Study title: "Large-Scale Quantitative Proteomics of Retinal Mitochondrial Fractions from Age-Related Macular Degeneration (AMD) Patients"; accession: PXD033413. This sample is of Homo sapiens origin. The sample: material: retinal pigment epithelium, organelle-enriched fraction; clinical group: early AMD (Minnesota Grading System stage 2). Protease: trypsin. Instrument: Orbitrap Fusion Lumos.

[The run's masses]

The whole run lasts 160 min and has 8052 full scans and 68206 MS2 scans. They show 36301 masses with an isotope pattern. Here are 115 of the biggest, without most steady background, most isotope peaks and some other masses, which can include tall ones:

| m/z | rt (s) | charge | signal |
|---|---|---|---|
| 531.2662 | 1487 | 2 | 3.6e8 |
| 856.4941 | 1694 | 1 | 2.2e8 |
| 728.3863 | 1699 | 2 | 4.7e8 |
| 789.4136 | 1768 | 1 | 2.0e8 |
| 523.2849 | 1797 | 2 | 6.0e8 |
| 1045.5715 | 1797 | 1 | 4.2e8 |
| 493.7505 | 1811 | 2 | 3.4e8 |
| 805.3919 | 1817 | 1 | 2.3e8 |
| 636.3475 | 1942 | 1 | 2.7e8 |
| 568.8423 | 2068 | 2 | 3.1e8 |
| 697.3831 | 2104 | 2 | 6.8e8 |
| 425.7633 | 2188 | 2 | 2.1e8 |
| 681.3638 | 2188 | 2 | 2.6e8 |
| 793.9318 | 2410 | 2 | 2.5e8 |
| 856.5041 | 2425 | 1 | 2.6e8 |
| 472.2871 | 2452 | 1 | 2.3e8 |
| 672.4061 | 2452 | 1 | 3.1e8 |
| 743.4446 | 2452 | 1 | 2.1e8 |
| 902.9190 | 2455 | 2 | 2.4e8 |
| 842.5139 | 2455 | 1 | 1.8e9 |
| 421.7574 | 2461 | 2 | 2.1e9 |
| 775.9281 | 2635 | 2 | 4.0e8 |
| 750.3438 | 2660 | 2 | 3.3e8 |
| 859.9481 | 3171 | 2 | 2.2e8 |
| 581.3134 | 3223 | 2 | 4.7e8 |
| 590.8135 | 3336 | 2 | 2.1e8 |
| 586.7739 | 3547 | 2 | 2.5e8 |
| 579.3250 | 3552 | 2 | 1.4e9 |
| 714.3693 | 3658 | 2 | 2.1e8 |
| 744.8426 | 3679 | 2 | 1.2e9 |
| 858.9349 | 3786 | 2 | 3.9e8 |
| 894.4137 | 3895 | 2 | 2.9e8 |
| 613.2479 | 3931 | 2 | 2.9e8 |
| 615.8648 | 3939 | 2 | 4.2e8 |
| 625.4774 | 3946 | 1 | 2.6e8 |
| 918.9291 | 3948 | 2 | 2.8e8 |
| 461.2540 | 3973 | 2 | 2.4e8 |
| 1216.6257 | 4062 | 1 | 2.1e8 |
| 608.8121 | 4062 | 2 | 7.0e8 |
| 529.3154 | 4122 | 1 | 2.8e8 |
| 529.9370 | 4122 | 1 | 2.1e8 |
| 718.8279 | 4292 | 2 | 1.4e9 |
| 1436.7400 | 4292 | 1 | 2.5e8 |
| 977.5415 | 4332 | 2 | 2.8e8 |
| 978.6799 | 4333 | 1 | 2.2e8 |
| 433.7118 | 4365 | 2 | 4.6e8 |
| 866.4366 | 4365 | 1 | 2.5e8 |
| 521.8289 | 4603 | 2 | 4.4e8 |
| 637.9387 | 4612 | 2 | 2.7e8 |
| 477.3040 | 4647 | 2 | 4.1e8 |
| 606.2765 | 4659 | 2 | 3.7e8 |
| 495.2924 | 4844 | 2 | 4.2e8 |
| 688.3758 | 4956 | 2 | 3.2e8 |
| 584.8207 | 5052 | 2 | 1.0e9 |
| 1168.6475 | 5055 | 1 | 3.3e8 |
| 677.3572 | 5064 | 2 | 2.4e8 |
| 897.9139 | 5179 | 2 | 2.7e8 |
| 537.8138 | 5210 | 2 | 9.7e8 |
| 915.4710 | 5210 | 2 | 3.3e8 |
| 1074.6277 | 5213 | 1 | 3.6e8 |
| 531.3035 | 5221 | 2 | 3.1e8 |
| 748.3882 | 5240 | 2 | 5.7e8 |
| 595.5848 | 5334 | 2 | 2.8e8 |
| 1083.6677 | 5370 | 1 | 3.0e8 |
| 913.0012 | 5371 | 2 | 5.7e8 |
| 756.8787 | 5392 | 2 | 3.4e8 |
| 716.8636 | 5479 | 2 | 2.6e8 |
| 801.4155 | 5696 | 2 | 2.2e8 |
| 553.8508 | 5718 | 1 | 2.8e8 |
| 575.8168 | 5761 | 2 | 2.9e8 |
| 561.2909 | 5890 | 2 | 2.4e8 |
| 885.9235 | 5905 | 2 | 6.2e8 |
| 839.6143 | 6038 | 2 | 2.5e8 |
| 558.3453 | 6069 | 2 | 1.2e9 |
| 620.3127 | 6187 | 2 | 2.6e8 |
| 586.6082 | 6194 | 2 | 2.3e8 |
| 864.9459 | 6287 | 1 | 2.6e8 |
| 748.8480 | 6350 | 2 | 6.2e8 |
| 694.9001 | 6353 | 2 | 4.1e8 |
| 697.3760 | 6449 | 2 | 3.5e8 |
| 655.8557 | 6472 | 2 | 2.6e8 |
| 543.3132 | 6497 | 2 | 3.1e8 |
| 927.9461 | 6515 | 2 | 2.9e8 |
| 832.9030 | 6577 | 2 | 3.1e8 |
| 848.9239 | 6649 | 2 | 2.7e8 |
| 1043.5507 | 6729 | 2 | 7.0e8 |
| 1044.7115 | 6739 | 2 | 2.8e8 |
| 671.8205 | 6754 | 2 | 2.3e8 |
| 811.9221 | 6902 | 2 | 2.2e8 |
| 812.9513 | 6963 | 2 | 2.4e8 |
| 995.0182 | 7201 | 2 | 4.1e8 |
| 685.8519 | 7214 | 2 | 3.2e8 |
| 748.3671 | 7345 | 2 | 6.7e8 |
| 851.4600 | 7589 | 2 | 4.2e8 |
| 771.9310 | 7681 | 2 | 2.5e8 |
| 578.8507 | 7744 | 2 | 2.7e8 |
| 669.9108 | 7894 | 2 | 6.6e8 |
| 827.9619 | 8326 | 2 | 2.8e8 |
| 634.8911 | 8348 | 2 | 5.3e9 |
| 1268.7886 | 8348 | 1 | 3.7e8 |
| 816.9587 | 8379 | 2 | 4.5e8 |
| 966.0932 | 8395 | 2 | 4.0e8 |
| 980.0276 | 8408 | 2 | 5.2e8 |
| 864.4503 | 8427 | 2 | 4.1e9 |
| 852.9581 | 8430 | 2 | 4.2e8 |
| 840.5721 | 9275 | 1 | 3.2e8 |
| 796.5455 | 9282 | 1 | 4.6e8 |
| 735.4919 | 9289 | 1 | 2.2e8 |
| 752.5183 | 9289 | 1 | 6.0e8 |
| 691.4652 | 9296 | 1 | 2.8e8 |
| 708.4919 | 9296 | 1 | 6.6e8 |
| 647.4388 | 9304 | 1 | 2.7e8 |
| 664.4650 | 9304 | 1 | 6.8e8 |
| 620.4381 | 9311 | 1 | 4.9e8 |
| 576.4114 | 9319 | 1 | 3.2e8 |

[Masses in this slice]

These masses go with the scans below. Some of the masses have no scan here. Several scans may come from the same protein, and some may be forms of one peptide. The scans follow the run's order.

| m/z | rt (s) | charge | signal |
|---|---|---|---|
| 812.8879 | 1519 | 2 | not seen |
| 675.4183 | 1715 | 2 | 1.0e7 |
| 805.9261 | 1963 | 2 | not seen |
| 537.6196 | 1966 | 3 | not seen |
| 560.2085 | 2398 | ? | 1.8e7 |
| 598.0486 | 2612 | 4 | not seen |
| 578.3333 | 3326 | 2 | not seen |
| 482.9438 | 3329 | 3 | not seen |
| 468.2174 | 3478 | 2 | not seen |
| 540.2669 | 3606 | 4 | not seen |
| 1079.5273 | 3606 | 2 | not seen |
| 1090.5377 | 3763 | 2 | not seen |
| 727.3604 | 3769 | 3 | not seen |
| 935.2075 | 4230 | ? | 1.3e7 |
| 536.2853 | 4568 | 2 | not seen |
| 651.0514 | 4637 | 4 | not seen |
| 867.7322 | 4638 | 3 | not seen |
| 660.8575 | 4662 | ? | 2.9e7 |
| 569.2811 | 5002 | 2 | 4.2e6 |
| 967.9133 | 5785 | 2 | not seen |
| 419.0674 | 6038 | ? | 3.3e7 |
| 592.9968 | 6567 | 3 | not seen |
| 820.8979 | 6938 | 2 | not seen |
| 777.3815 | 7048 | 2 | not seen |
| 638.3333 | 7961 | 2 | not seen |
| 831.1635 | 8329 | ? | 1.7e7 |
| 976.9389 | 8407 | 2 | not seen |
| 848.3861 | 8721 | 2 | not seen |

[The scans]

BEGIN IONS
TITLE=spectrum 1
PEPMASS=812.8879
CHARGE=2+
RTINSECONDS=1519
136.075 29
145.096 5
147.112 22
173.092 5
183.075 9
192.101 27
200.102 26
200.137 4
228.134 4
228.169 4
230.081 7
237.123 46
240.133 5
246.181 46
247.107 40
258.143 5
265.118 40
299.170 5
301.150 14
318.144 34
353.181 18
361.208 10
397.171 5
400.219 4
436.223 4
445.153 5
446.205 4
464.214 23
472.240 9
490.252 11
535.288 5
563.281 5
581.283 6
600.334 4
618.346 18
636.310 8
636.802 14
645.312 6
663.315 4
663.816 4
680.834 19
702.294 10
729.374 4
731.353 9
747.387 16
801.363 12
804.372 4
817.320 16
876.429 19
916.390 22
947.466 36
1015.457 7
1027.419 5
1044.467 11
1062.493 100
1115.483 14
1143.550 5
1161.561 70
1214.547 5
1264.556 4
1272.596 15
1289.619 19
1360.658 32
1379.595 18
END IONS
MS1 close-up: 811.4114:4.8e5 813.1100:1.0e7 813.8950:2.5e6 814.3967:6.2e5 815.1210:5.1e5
Assignment: YTAQVDAEEKEDVK
Match confidence: almost certain, 99%
Runners-up: none found
Protein: ATP synthase peripheral stalk subunit d, mitochondrial (ATP5PD, O75947)
Peak identities: 136.08 = imm. Y, 145.10 = int TA-28, 147.11 = y1, 173.09 = int TA, 200.10 = int AQ, 200.14 = int QV-28, 228.13 = int QV, 228.17 = y2-18, 237.12 = a2, 240.13 = int EK-18, 246.18 = y2, 247.11 = b2-18, 258.14 = int EK, 265.12 = b2, 299.17 = int AQV, 301.15 = int TAQ, 318.14 = b3-18, 361.21 = y3, 400.22 = int TAQV, 445.15 = int DAEE, 446.21 = b4-18, 464.21 = b4, 472.24 = y4-18, 490.25 = y4, 535.29 = a5, 563.28 = b5, 581.28 = y10^2, 600.33 = y5-18, 618.35 = y5, 636.31 = y11-18^2, 636.80 = y11-17^2, 645.31 = y11^2, 680.83 = y12^2, 729.37 = y6-18, 731.35 = y13^2, 747.39 = y6, 804.37 = parent-17^2, 876.43 = y7, 947.47 = y8, 1062.49 = y9, 1143.55 = y10-18, 1161.56 = y10, 1264.56 = b11, 1272.60 = y11-17, 1289.62 = y11, 1360.66 = y12, 1379.60 = b12

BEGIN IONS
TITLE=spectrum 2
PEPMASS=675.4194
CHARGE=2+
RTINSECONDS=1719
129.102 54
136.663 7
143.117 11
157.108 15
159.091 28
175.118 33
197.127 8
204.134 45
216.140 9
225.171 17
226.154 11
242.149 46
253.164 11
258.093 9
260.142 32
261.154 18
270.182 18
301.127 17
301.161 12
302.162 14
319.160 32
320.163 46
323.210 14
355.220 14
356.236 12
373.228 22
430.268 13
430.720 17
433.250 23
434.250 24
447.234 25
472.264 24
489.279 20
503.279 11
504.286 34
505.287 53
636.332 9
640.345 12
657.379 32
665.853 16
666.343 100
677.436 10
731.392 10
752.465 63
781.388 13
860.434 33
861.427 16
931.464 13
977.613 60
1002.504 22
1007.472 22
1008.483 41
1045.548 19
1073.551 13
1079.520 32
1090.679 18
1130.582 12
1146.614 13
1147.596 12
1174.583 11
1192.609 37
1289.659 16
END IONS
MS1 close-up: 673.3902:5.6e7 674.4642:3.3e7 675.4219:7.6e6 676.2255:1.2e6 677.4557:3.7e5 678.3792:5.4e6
Assignment: MKLPKPPKPVSK
Match confidence: highly likely, 90%
Runners-up: none found
Protein: HLA class II histocompatibility antigen gamma chain (CD74, P04233)
Peak identities: 129.10 = y1-18, 260.14 = b2, 355.22 = b3-18, 373.23 = b3, 430.27 = y4, 752.47 = y7, 977.61 = y9, 1090.68 = y10

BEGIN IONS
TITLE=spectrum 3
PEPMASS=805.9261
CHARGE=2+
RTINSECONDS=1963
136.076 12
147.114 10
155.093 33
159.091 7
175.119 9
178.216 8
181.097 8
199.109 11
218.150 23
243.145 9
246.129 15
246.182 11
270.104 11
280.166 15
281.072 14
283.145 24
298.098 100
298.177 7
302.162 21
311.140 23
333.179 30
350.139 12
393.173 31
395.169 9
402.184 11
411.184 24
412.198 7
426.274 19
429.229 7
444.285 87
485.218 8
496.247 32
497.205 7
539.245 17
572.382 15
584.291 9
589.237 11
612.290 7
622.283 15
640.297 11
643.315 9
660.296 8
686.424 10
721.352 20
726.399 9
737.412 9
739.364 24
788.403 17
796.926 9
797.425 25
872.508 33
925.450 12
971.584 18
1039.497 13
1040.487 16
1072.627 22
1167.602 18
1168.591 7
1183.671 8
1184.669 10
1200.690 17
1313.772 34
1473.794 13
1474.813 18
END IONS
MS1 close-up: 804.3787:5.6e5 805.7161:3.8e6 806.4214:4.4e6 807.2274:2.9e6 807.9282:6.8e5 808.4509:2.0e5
Assignment: HC[Carbamidomethyl]LQTVWNKPTVK
Match confidence: almost certain, 99%
Runners-up: none found
Protein: Prosaposin (PSAP, P07602)
Peak identities: 147.11 = y1, 159.09 = imm. W, 199.11 = int PT, 246.18 = y2, 270.10 = a2, 280.17 = int PTV-18, 298.10 = b2, 298.18 = int PTV, 393.17 = b3-18, 402.18 = int C[Carbamidomethyl]LQ, 411.18 = b3, 426.27 = y4-18, 429.23 = int WNK, 444.29 = y4, 539.25 = b4, 572.38 = y5, 584.29 = b9^2, 622.28 = b5-18, 640.30 = b5, 686.42 = y6, 721.35 = b6-18, 737.41 = y12^2, 739.36 = b6, 796.93 = parent-18^2, 797.43 = parent-17^2, 872.51 = y7, 925.45 = b7, 971.58 = y8, 1039.50 = b8, 1072.63 = y9, 1167.60 = b9, 1183.67 = y10-17, 1184.67 = y10-17 iso1, 1200.69 = y10, 1313.77 = y11, 1473.79 = y12

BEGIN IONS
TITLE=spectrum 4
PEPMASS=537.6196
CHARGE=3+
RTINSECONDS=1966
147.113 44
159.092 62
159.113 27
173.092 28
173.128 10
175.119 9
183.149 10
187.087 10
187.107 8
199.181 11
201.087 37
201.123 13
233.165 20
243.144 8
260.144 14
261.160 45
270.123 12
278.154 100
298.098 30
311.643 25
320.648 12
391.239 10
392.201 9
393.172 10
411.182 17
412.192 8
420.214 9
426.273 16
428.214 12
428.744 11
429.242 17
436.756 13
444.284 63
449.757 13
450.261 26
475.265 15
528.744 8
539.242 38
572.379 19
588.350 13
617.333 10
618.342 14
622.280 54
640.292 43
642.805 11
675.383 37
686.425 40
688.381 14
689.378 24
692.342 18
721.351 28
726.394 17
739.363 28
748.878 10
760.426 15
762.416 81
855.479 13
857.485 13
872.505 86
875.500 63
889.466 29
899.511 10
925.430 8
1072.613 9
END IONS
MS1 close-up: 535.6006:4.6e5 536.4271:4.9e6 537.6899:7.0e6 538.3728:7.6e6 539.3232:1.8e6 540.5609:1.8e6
Same neutral mass as scan 3, at another charge and at about the same time. The peaks in common include scan 3's b6, b7, y1, y4, y5, y6, y7 and y9.
Assignment: HC[Carbamidomethyl]LQTVWNKPTVK
Match confidence: almost certain, 99%
Runners-up: none found
Protein: Prosaposin (PSAP, P07602)
Peak identities: 147.11 = y1, 159.09 = imm. W, 173.13 = int TV-28, 201.12 = int TV, 243.14 = int NK, 270.12 = b4^2, 298.10 = b2, 311.64 = b5-18^2, 320.65 = b5^2, 393.17 = b3-18, 411.18 = b3, 426.27 = y4-18, 436.76 = y7^2, 444.28 = y4, 539.24 = b4, 572.38 = y5, 622.28 = b5-18, 640.29 = b5, 686.43 = y6, 721.35 = b6-18, 739.36 = b6, 855.48 = y7-17, 872.51 = y7, 925.43 = b7, 1072.61 = y9
Likely co-fragmented peptide: AELSSLQTAR (2+, m/z 538.29): 175.12 = y1, 201.09 = b2, 475.27 = y4, 588.35 = y5, 675.38 = y6, 762.42 = y7, 875.50 = y8

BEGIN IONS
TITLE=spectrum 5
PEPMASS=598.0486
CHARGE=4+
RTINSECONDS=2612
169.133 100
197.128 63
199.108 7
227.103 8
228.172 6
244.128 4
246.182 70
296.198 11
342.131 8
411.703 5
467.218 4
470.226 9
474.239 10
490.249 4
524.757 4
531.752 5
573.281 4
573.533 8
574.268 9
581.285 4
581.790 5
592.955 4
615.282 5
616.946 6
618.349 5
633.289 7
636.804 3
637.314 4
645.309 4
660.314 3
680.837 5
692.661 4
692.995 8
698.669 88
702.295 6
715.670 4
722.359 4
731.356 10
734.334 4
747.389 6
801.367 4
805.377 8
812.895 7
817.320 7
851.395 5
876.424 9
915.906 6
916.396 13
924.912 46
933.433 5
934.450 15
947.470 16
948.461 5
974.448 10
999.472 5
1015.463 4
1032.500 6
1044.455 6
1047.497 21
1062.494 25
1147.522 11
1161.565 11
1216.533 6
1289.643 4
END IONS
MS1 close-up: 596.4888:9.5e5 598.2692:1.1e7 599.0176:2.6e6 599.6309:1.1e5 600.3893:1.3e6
Compared with scan 1, this peptide measures about 764.40 Da heavier. Recurring here: that scan's y7, y8, y9, y10, y10^2, y11^2, y12^2 and y13^2.
Assignment: VPVPEDKYTAQVDAEEKEDVK
Match confidence: almost certain, 99%
Runners-up: none found
Protein: ATP synthase peripheral stalk subunit d, mitochondrial (ATP5PD, O75947)
Peak identities: 169.13 = a2, 197.13 = b2, 199.11 = int PE-28, 227.10 = int PE, 228.17 = y2-18, 244.13 = int DK, 246.18 = y2, 296.20 = b3, 342.13 = int PED, 470.23 = int PEDK, 474.24 = y8^2, 490.25 = y4, 531.75 = y9^2, 573.28 = y20^4, 573.53 = y20^4 iso1, 581.29 = y10^2, 581.79 = y10^2 iso1, 618.35 = y5, 633.29 = int PEDKY, 636.80 = y11-17^2, 637.31 = b6, 645.31 = y11^2, 680.84 = y12^2, 698.67 = y18^3, 722.36 = y13-18^2, 731.36 = y13^2, 734.33 = int PEDKYT, 747.39 = y6, 812.90 = y14^2, 876.42 = y7, 934.45 = y16^2, 947.47 = y8, 1047.50 = y18^2, 1062.49 = y9, 1161.57 = y10

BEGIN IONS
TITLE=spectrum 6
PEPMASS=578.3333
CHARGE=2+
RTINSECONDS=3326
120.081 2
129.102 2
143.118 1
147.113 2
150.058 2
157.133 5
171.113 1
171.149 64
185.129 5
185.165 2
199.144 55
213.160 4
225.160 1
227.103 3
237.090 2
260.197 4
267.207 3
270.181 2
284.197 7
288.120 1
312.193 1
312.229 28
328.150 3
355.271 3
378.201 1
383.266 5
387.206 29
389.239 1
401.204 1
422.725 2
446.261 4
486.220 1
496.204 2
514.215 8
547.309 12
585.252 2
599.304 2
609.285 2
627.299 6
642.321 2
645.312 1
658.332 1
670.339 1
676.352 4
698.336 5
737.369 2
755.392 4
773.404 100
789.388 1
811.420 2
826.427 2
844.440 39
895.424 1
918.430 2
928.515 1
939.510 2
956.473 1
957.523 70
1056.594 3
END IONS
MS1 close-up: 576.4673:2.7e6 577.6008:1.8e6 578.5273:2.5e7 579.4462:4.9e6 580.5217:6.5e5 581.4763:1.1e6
Assignment: VVLAPETGELK
Match confidence: almost certain, 99%
Runners-up: none found
Protein: Sterol 26-hydroxylase, mitochondrial (CYP27A1, Q02318)
Peak identities: 129.10 = y1-18, 147.11 = y1, 157.13 = int LA-28, 171.15 = a2, 185.13 = int LA, 185.17 = int VL-28, 199.14 = b2, 213.16 = int VL, 227.10 = int PE, 260.20 = y2, 284.20 = int VLA, 288.12 = int ETG, 312.23 = b3, 328.15 = int PET, 355.27 = a4, 378.20 = y7-18^2, 383.27 = b4, 387.21 = y7^2, 389.24 = y3, 401.20 = int TGEL, 422.73 = y8^2, 446.26 = y4, 514.22 = int PETGE, 547.31 = y5, 627.30 = int PETGEL, 676.35 = y6, 755.39 = y7-18, 773.40 = y7, 826.43 = y8-18, 844.44 = y8, 939.51 = y9-18, 957.52 = y9, 1056.59 = y10

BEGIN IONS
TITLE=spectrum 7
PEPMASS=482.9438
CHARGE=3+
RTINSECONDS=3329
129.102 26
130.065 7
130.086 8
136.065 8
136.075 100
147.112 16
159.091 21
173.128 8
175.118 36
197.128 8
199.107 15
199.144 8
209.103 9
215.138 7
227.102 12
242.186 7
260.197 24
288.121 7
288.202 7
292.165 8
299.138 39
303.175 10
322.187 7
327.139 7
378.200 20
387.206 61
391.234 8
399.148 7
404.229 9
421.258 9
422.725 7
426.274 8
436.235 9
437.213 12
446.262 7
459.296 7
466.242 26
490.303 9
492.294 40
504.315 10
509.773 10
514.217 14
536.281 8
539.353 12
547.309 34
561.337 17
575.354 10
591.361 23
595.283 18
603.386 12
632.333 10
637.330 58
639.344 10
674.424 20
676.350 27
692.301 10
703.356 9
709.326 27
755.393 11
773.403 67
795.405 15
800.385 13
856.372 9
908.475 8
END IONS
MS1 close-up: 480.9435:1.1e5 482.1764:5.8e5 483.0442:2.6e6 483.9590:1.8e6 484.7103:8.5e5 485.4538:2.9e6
Relative to scan 6, this peptide measures about 291.16 Da heavier. Shared peaks include that scan's y1, y2, y4, y5, y6, y7, y7^2 and y8^2. Moved by the same mass: scan 6's b2 to 490.30 (b4 here), b3 to 603.39 (b5 here), b4 to 674.42 (b6 here).
Assignment: YKVVLAPETGELK
Match confidence: almost certain, 99%
Runners-up: none found
Protein: Sterol 26-hydroxylase, mitochondrial (CYP27A1, Q02318)
Peak identities: 129.10 = y1-18, 130.09 = y1-17, 136.08 = imm. Y, 147.11 = y1, 242.19 = y2-18, 260.20 = y2, 288.12 = int ETG, 292.17 = b2, 378.20 = y7-18^2, 387.21 = y7^2, 391.23 = b3, 422.73 = y8^2, 446.26 = y4, 490.30 = b4, 514.22 = int PETGE, 547.31 = y5, 603.39 = b5, 674.42 = b6, 676.35 = y6, 755.39 = y7-18, 773.40 = y7
Likely co-fragmented peptide: AHLVAVFNEYQR (3+, m/z 482.92): 175.12 = y1, 209.10 = b2, 303.18 = y2, 322.19 = b3, 421.26 = b4, 466.24 = y3, 492.29 = b5, 591.36 = b6, 595.28 = y4, 709.33 = y5

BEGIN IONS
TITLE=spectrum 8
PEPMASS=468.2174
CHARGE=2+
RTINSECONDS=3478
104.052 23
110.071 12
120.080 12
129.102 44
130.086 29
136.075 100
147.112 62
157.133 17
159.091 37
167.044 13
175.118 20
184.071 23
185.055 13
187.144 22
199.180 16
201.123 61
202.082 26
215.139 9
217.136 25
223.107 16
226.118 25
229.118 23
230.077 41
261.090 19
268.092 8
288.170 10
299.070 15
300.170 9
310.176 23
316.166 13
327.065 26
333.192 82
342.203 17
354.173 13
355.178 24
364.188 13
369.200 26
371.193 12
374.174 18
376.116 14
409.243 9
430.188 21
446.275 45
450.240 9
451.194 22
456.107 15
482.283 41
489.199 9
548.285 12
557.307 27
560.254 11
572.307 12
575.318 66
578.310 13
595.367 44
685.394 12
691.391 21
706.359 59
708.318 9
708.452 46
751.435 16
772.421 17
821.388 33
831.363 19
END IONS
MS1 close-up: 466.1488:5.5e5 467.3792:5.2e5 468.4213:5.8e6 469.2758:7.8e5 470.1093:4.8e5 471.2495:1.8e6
Assignment: NDMELWK
Match confidence: almost certain, 99%
Runners-up: none found
Protein: Sterol 26-hydroxylase, mitochondrial (CYP27A1, Q02318)
Peak identities: 104.05 = imm. M, 129.10 = y1-18, 130.09 = y1-17, 147.11 = y1, 159.09 = imm. W, 202.08 = a2, 230.08 = b2, 316.17 = y2-17, 333.19 = y2, 374.17 = int MEL, 376.12 = int DME, 446.28 = y3, 489.20 = int DMEL, 557.31 = y4-18, 560.25 = int MELW, 575.32 = y4, 706.36 = y5, 821.39 = y6

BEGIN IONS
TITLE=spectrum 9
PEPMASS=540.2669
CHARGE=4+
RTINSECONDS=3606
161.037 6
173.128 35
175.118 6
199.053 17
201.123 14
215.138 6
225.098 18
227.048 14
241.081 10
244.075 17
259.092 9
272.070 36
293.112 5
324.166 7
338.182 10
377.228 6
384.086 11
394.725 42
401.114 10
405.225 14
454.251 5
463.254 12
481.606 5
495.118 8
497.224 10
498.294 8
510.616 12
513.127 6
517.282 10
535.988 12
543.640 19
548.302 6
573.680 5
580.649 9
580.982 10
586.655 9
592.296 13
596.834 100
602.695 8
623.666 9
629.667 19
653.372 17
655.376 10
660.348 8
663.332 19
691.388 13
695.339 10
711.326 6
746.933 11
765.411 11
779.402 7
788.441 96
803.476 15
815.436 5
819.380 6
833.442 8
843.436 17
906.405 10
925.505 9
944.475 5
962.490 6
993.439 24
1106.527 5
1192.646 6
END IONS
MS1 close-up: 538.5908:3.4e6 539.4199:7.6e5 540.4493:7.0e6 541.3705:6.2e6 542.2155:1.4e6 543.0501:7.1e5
Assignment: C[Carbamidomethyl]Q[Ammonia-loss]EEVSHIPAVHPGSFRPK
Match confidence: highly likely, 90%
Runners-up: none found
Protein: HLA class II histocompatibility antigen gamma chain (CD74, P04233)
Peak identities: 225.10 = int SH, 241.08 = int Q[Ammonia-loss]E, 244.08 = a2, 259.09 = int EE, 272.07 = b2, 324.17 = int VSH, 338.18 = int SHI, 384.09 = b3-17, 394.73 = y7^2, 401.11 = b3, 405.23 = int PAVH, 454.25 = y8-18^2, 463.25 = y8^2, 481.61 = y13^3, 510.62 = y14^3, 513.13 = b4-17, 543.64 = y15^3, 548.30 = y10^2, 586.66 = y16^3, 596.83 = y11^2, 629.67 = y17^3, 653.37 = y12^2, 691.39 = y6, 788.44 = y7, 925.51 = y8

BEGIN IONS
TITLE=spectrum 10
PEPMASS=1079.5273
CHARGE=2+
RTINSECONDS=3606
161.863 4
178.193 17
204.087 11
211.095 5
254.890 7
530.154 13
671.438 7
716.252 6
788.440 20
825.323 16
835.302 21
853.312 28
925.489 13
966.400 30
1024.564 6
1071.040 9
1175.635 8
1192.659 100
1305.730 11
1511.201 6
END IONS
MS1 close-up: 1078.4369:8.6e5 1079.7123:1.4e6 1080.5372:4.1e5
Assignment: C[Carbamidomethyl]Q[Ammonia-loss]EEVSHIPAVHPGSFRPK
Match confidence: about even, 40%
Runners-up: something else (about even, 60%)
Protein: HLA class II histocompatibility antigen gamma chain (CD74, P04233), if the peptide is right
Peak identities: 530.15 = b4, 716.25 = b6, 788.44 = y7, 835.30 = b7-18, 853.31 = b7, 925.49 = y8, 966.40 = b8, 1024.56 = y9, 1175.64 = y11-17, 1192.66 = y11, 1305.73 = y12

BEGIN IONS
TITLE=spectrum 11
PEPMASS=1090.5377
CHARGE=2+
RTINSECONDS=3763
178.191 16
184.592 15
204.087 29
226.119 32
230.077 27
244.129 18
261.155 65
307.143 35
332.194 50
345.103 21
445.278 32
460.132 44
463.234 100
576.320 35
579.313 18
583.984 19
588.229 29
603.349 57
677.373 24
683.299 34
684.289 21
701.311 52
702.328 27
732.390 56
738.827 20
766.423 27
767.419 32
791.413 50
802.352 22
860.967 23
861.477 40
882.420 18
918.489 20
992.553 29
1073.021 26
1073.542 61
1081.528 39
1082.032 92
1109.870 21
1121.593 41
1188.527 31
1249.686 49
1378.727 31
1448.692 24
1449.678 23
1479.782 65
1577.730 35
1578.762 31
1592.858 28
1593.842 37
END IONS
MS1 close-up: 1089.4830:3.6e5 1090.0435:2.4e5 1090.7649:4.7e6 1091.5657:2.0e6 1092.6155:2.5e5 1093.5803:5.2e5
Assignment: NDDDKLTEKEFIEGTLANK
Match confidence: almost certain, 99%
Runners-up: none found
Protein: Recoverin (RCVRN, P35243)
Peak identities: 230.08 = b2, 244.13 = y2-17, 261.16 = y2, 332.19 = y3, 345.10 = b3, 445.28 = y4, 460.13 = b4, 588.23 = b5, 603.35 = y6, 683.30 = b6-18, 684.29 = b6-17, 701.31 = b6, 732.39 = y7, 802.35 = b7, 860.97 = y15^2, 918.49 = y16^2, 992.55 = y9, 1081.53 = parent-18^2, 1082.03 = parent-17^2, 1121.59 = y10, 1188.53 = b10, 1249.69 = y11, 1378.73 = y12, 1448.69 = b12, 1479.78 = y13, 1577.73 = b13, 1592.86 = y14

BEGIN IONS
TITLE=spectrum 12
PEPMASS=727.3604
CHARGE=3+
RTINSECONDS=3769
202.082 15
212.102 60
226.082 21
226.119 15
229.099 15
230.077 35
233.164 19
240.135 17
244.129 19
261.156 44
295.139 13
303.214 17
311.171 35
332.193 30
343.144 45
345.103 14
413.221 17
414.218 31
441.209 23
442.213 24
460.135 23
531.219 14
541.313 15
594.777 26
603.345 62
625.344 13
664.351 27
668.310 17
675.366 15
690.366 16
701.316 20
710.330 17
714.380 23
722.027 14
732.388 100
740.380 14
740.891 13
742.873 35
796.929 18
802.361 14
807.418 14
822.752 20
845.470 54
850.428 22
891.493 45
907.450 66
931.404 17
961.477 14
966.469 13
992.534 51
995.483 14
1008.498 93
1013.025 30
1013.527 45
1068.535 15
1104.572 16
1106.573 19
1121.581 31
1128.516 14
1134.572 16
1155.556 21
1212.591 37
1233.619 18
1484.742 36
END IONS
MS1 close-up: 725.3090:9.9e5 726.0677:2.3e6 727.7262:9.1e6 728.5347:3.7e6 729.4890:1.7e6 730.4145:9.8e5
The same neutral mass as scan 11, at another charge and at about the same time. Recurring here: that scan's b6, b7, y2, y3, y6, y7, y9 and y10.
Assignment: NDDDKLTEKEFIEGTLANK
Match confidence: almost certain, 99%
Runners-up: none found
Protein: Recoverin (RCVRN, P35243)
Peak identities: 202.08 = a2, 230.08 = b2, 244.13 = y2-17, 261.16 = y2, 332.19 = y3, 345.10 = b3, 460.14 = b4, 594.78 = b10^2, 603.35 = y6, 625.34 = y11^2, 668.31 = b11^2, 701.32 = b6, 714.38 = y7-18, 732.39 = y7, 740.38 = y13^2, 796.93 = y14^2, 802.36 = b7, 845.47 = y8, 931.40 = b8, 992.53 = y9, 1008.50 = b18-18^2, 1104.57 = y10-17, 1121.58 = y10
Likely co-fragmented peptide: MPNVPNTQPAIMKPTEEHPAYTQIAK (4+, m/z 727.37): 229.10 = b2, 343.14 = b3, 442.21 = b4, 891.49 = y8, 1484.74 = y13

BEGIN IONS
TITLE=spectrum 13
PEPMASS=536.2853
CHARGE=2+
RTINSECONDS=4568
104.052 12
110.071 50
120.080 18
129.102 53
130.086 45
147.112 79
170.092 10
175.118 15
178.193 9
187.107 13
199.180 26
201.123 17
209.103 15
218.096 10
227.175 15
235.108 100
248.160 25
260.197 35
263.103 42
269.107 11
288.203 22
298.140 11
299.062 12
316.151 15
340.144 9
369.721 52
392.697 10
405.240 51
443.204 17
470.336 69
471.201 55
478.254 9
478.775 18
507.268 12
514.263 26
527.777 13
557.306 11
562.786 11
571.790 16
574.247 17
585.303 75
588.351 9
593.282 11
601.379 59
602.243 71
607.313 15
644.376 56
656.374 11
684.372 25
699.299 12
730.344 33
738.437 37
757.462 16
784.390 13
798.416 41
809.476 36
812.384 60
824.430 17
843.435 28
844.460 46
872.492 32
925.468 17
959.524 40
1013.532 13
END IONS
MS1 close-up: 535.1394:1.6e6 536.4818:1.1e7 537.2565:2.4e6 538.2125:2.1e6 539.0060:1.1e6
Assignment: DFAHMPLLK
Match confidence: almost certain, 99%
Runners-up: none found
Protein: Sterol 26-hydroxylase, mitochondrial (CYP27A1, Q02318)
Peak identities: 104.05 = imm. M, 110.07 = imm. H, 120.08 = imm. F, 129.10 = y1-18, 130.09 = y1-17, 147.11 = y1, 199.18 = int LL-28, 209.10 = int AH, 227.18 = int LL, 235.11 = a2, 260.20 = y2, 263.10 = b2, 269.11 = int HM, 340.14 = int AHM, 369.72 = y6^2, 405.24 = y7^2, 443.20 = a4, 470.34 = y4, 471.20 = b4, 478.78 = y8^2, 527.78 = parent-17^2, 574.25 = a5, 601.38 = y5, 602.24 = b5, 699.30 = b6, 738.44 = y6, 784.39 = a7, 809.48 = y7, 812.38 = b7, 925.47 = b8
Likely co-fragmented peptide: ISDIGLADLR (2+, m/z 536.80): 175.12 = y1, 201.12 = b2, 288.20 = y2, 316.15 = b3, 644.38 = y6, 757.46 = y7, 872.49 = y8, 959.52 = y9

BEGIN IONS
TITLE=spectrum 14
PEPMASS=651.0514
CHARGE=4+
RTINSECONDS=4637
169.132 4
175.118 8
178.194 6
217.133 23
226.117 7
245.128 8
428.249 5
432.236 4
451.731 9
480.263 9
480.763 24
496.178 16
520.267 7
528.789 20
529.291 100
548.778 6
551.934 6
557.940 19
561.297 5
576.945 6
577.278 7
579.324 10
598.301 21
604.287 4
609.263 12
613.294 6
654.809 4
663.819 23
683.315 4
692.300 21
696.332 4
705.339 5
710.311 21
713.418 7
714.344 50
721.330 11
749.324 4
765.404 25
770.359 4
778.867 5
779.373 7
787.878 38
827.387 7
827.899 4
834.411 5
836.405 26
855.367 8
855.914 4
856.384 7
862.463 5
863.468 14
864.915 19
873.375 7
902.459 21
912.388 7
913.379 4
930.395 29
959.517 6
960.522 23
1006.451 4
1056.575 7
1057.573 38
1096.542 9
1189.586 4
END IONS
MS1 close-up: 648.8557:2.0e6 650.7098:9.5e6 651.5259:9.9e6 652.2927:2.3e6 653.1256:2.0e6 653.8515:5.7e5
Assignment: DQHDLTYGPFTTEGHHWYQLR
Match confidence: almost certain, 99%
Runners-up: none found
Protein: Sterol 26-hydroxylase, mitochondrial (CYP27A1, Q02318)
Peak identities: 175.12 = y1, 217.13 = int PF-28, 245.13 = int PF, 451.73 = y6^2, 496.18 = b4, 520.27 = y7^2, 548.78 = y8^2, 557.94 = y13^3, 576.95 = y14^3, 577.28 = y14^3 iso1, 579.32 = y4, 604.29 = y9-18^2, 609.26 = b5, 613.29 = y9^2, 654.81 = y10-18^2, 663.82 = y10^2, 692.30 = b6-18, 705.34 = y11-18^2, 710.31 = b6, 714.34 = y11^2, 765.40 = y5, 778.87 = y12-18^2, 779.37 = y12-17^2, 787.88 = y12^2, 827.90 = y13-17^2, 836.41 = y13^2, 855.37 = b7-18, 855.91 = y14-18^2, 864.92 = y14^2, 873.38 = b7, 902.46 = y6, 912.39 = b8-18, 930.40 = b8, 1096.54 = y8

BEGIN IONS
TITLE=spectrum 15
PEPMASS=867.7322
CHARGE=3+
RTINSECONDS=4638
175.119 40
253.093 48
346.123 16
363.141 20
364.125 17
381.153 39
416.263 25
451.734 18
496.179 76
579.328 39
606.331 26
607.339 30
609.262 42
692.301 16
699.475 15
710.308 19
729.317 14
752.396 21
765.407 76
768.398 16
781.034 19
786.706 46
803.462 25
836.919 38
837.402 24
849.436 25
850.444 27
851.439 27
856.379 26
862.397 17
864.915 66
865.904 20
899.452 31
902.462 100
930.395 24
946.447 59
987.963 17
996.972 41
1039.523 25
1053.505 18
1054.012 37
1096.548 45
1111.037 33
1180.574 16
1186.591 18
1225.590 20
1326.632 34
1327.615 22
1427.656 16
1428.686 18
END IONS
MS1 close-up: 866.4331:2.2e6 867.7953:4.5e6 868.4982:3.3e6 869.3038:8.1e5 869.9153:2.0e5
The same neutral mass as scan 14, at another charge and at about the same time. The peaks in common include scan 14's b8, y1, y4, y5, y6, y6^2, y8 and y14^2.
Assignment: DQHDLTYGPFTTEGHHWYQLR
Match confidence: almost certain, 99%
Runners-up: none found
Protein: Sterol 26-hydroxylase, mitochondrial (CYP27A1, Q02318)
Peak identities: 175.12 = y1, 253.09 = int HD, 363.14 = b3-18, 364.13 = b3-17, 381.15 = b3, 416.26 = y3, 451.73 = y6^2, 496.18 = b4, 579.33 = y4, 609.26 = b5, 692.30 = b6-18, 710.31 = b6, 765.41 = y5, 786.71 = y19^3, 864.92 = y14^2, 902.46 = y6, 930.40 = b8, 946.45 = y15^2, 987.96 = y16-18^2, 996.97 = y16^2, 1039.52 = y7, 1053.51 = y17^2, 1054.01 = y17^2 iso1, 1096.55 = y8, 1111.04 = y18^2, 1225.59 = y9, 1326.63 = y10

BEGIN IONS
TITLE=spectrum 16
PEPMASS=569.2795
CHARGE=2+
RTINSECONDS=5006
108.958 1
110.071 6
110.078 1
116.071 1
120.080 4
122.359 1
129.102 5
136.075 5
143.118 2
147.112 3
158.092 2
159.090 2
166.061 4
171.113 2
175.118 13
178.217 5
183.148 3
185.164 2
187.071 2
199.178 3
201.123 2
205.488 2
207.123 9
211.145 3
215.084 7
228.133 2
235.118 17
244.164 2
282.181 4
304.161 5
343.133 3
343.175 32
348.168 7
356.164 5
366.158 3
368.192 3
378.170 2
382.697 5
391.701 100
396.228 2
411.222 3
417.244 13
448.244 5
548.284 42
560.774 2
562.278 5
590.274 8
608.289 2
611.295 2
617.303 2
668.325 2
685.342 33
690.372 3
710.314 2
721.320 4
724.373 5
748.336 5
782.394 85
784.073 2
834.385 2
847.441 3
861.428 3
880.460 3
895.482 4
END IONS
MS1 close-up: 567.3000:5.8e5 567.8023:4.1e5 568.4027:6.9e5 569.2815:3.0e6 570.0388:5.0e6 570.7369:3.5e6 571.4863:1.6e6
Assignment: C[Pyro-carbamidomethyl]VLPHMIER
Match confidence: more likely than not, 75%
Runners-up: something else (less likely, 25%)
Protein: Dehydrogenase/reductase SDR family member 7 (DHRS7, Q9Y394), if the peptide is right
Peak identities: 110.07 = imm. H, 158.09 = y1-17, 175.12 = y1, 183.15 = int LP-28, 207.12 = int PH-28, 211.15 = int LP, 215.08 = a2, 235.12 = int PH, 304.16 = y2, 343.18 = y5^2, 356.16 = b3, 366.16 = int PHM, 382.70 = y6-18^2, 391.70 = y6^2, 417.24 = y3, 448.24 = y7^2, 548.28 = y4, 562.28 = a5, 590.27 = b5, 668.33 = y5-17, 685.34 = y5, 721.32 = b6, 782.39 = y6, 895.48 = y7

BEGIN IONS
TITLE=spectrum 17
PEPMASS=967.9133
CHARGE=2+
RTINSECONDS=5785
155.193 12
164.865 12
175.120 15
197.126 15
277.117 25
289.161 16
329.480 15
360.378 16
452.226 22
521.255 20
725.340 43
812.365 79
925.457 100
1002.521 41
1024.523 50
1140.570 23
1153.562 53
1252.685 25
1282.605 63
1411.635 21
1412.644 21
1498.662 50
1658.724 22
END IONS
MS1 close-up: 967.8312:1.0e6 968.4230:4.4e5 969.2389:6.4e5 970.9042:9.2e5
Assignment: FEC[Carbamidomethyl]SEEEVLSC[Carbamidomethyl]LYNR
Match confidence: almost certain, 99%
Runners-up: none found
Protein: 5'-AMP-activated protein kinase catalytic subunit alpha-1 (PRKAA1, Q13131)
Peak identities: 175.12 = y1, 277.12 = b2, 289.16 = y2, 452.23 = y3, 725.34 = y5, 812.37 = y6, 925.46 = y7, 1024.52 = y8, 1153.56 = y9, 1282.61 = y10, 1411.64 = y11, 1412.64 = y11 iso1, 1498.66 = y12, 1658.72 = y13

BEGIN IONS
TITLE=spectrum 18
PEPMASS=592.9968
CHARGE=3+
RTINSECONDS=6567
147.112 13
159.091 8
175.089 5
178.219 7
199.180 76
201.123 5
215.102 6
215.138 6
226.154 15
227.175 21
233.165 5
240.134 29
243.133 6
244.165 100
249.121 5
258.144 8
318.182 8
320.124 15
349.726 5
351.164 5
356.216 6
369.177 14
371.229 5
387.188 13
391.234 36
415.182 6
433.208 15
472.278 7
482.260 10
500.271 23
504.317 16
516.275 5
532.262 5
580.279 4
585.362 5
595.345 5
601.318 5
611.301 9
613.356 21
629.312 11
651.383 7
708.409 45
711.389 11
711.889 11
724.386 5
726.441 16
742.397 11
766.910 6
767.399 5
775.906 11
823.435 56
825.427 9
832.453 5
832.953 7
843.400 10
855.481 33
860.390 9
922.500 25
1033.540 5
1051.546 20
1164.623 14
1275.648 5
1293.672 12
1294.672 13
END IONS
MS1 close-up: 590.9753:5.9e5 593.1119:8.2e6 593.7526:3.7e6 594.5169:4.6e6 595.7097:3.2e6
Assignment: IIEKEIEVDGFLFPK
Match confidence: almost certain, 99%
Runners-up: none found
Protein: Sterol 26-hydroxylase, mitochondrial (CYP27A1, Q02318)
Peak identities: 147.11 = y1, 199.18 = a2, 215.10 = int VD, 215.14 = int IE-28, 226.15 = y2-18, 227.18 = b2, 240.13 = int EK-18, 243.13 = int IE, 244.17 = y2, 258.14 = int EK, 318.18 = int GFL, 320.12 = int DGF, 356.22 = b3, 369.18 = int EKE-18, 371.23 = int IEK, 387.19 = int EKE, 391.23 = y3, 433.21 = int DGFL, 500.27 = int IEKE, 504.32 = y4, 585.36 = a5, 595.35 = b5-18, 613.36 = b5, 651.38 = y5, 708.41 = y6, 711.39 = y12^2, 711.89 = y12^2 iso1, 726.44 = b6, 766.91 = y13-18^2, 775.91 = y13^2, 823.44 = y7, 832.45 = y14^2, 832.95 = y14^2 iso1, 855.48 = b7, 922.50 = y8, 1033.54 = y9-18, 1051.55 = y9, 1164.62 = y10, 1275.65 = y11-18, 1293.67 = y11, 1294.67 = y11 iso1

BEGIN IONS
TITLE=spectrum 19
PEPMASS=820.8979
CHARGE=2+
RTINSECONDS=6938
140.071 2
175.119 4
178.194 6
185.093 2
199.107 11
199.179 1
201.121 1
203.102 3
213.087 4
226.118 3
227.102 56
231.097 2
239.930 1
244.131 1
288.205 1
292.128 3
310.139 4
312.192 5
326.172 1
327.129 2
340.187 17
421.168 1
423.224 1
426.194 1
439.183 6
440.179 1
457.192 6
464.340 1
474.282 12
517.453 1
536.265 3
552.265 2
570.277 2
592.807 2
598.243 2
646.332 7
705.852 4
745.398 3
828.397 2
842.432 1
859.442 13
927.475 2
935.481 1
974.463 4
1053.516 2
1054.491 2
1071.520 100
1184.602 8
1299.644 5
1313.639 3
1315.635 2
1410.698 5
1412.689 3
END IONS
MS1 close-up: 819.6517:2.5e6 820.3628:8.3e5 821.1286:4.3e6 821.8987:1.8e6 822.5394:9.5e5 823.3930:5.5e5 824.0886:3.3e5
Assignment: ETPEIPDNVGDWLR
Match confidence: almost certain, 99%
Runners-up: none found
Protein: Mitochondrial import receptor subunit TOM6 homolog (TOMM6, Q96B49)
Peak identities: 175.12 = y1, 199.11 = int TP, 203.10 = a2, 213.09 = b2-18, 227.10 = int PE, 231.10 = b2, 288.21 = y2, 310.14 = b3-18, 326.17 = int IPD, 327.13 = int PDN, 340.19 = int PEI, 439.18 = b4-18, 457.19 = b4, 474.28 = y3, 536.27 = y9^2, 552.27 = b5-18, 570.28 = b5, 592.81 = y10^2, 598.24 = int PDNVGD, 646.33 = y5, 705.85 = y12^2, 745.40 = y6, 859.44 = y7, 974.46 = y8, 1053.52 = y9-18, 1054.49 = y9-17, 1071.52 = y9, 1184.60 = y10, 1313.64 = y11, 1410.70 = y12

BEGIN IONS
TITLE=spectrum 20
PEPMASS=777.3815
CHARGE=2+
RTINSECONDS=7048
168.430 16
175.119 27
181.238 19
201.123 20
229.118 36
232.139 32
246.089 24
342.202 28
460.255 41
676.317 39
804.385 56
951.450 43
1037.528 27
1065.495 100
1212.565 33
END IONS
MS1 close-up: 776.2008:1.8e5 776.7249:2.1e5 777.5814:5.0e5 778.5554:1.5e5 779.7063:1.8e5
Assignment: IDLFNFQTDVEGR
Match confidence: almost certain, 99%
Runners-up: none found
Protein: F-box/LRR-repeat protein 2 (FBXL2, Q9UKC9)
Peak identities: 175.12 = y1, 201.12 = a2, 229.12 = b2, 232.14 = y2, 342.20 = b3, 460.26 = y4, 804.39 = y7, 951.45 = y8, 1065.50 = y9, 1212.57 = y10

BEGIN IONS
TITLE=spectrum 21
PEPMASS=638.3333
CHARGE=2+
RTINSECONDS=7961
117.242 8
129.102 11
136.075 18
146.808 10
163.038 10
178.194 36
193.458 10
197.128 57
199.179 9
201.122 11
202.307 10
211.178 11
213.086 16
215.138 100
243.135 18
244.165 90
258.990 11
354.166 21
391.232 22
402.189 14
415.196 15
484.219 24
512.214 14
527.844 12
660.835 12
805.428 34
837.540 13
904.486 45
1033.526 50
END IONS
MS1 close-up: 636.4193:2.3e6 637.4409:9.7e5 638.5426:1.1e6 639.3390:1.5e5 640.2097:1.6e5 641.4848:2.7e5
Assignment: EIEVD[Dehydrated]GFLFPK
Match confidence: highly likely, 85%
Runners-up: something else (less likely, 15%)
Protein: Sterol 26-hydroxylase, mitochondrial (CYP27A1, Q02318)
Peak identities: 129.10 = y1-18, 215.14 = a2, 243.14 = b2, 244.17 = y2, 354.17 = b3-18, 391.23 = y3, 415.20 = int D[Dehydrated]GFL, 805.43 = y7, 904.49 = y8, 1033.53 = y9

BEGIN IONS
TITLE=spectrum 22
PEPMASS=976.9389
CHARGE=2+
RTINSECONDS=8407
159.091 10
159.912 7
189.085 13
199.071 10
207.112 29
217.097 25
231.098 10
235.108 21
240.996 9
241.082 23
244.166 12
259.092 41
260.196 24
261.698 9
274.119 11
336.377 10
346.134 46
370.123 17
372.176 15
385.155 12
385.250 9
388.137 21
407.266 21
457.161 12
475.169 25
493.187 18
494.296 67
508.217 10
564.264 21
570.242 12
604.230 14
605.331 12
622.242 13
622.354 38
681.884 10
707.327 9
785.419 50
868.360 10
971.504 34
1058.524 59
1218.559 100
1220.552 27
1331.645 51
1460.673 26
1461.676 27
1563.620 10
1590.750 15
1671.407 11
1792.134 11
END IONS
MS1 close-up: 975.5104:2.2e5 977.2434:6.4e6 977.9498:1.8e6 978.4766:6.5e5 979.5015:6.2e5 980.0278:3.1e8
Assignment: FSEEELC[Carbamidomethyl]SWYQSFLK
Match confidence: almost certain, 99%
Runners-up: none found
Protein: Recoverin (RCVRN, P35243)
Peak identities: 159.09 = imm. W, 207.11 = a2, 217.10 = b2-18, 231.10 = int EE-28, 235.11 = b2, 241.08 = int EE-18, 259.09 = int EE, 260.20 = y2, 274.12 = int LC[Carbamidomethyl], 346.13 = b3-18, 370.12 = int EEE-18, 372.18 = int EEL, 388.14 = int EEE, 407.27 = y3, 475.17 = int SEEE, 493.19 = b4, 494.30 = y4, 604.23 = b5-18, 605.33 = y5-17, 622.24 = b5, 622.35 = y5, 785.42 = y6, 971.50 = y7, 1058.52 = y8, 1218.56 = y9, 1331.65 = y10, 1460.67 = y11, 1461.68 = y11 iso1

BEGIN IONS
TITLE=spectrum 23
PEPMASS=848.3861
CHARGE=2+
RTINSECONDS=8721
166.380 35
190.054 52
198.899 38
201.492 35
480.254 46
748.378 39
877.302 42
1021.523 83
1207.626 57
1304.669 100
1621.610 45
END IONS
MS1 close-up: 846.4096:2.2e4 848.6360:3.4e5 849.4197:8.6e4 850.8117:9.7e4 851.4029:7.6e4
Assignment: [Acetyl]-M[Oxidation]DSPWDELALAFSR
Match confidence: highly likely, 90%
Runners-up: none found
Protein: Trimeric intracellular cation channel type B (TMEM38B, Q9NVV0)
Peak identities: 190.05 = b1, 480.25 = y4, 1021.52 = y9, 1207.63 = y10, 1304.67 = y11

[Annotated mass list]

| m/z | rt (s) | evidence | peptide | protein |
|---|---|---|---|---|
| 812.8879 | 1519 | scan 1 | YTAQVDAEEKEDVK | ATP5PD |
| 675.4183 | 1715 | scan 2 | MKLPKPPKPVSK | CD74 |
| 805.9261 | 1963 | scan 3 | HC[Carbamidomethyl]LQTVWNKPTVK | PSAP |
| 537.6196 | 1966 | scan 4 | HC[Carbamidomethyl]LQTVWNKPTVK | PSAP |
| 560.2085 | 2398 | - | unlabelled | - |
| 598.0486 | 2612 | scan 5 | VPVPEDKYTAQVDAEEKEDVK | ATP5PD |
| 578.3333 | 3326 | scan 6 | VVLAPETGELK | CYP27A1 |
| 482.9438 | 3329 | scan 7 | YKVVLAPETGELK | CYP27A1 |
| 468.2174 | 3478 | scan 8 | NDMELWK | CYP27A1 |
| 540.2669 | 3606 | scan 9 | C[Carbamidomethyl]Q[Ammonia-loss]EEVSHIPAVHPGSFRPK | CD74 |
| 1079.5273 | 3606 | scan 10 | C[Carbamidomethyl]Q[Ammonia-loss]EEVSHIPAVHPGSFRPK (only a guess) | CD74, if the peptide is right |
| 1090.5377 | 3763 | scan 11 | NDDDKLTEKEFIEGTLANK | RCVRN |
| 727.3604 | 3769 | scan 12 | NDDDKLTEKEFIEGTLANK | RCVRN |
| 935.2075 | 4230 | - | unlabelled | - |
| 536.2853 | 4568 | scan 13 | DFAHMPLLK | CYP27A1 |
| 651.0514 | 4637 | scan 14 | DQHDLTYGPFTTEGHHWYQLR | CYP27A1 |
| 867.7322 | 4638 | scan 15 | DQHDLTYGPFTTEGHHWYQLR | CYP27A1 |
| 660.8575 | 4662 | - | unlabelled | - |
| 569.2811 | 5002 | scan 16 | C[Pyro-carbamidomethyl]VLPHMIER (uncertain) | DHRS7, if the peptide is right |
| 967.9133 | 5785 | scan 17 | FEC[Carbamidomethyl]SEEEVLSC[Carbamidomethyl]LYNR | PRKAA1 |
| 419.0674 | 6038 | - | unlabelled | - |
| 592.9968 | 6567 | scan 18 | IIEKEIEVDGFLFPK | CYP27A1 |
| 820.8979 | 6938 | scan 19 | ETPEIPDNVGDWLR | TOMM6 |
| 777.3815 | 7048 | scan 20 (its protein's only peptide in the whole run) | IDLFNFQTDVEGR | FBXL2 (rests on one peptide) |
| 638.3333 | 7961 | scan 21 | EIEVD[Dehydrated]GFLFPK | CYP27A1 |
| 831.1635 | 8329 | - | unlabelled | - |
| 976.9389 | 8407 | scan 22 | FSEEELC[Carbamidomethyl]SWYQSFLK | RCVRN |
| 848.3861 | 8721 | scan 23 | [Acetyl]-M[Oxidation]DSPWDELALAFSR | TMEM38B |

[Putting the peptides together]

- Scans 1 and 5: 2 peptides of ATP synthase peripheral stalk subunit d, mitochondrial (ATP5PD, O75947). These scans cover residues 79-99 of its 161 residues.
- Scans 2 and 9: 2 peptides of HLA class II histocompatibility antigen gamma chain (CD74, P04233). These scans cover residues 95-106 and 213-231 of its 296 residues. Scan 10 may belong here too.
- Scans 6, 7, 8, 13, 14, 15, 18 and 21: 7 peptides of Sterol 26-hydroxylase, mitochondrial (CYP27A1, Q02318). These scans cover residues 128-134, 138-158, 379-387, 406-420 and 497-509 of its 531 residues.
- Scans 11, 12 and 22: 2 peptides of Recoverin (RCVRN, P35243). These scans cover residues 23-37 and 162-180 of its 200 residues.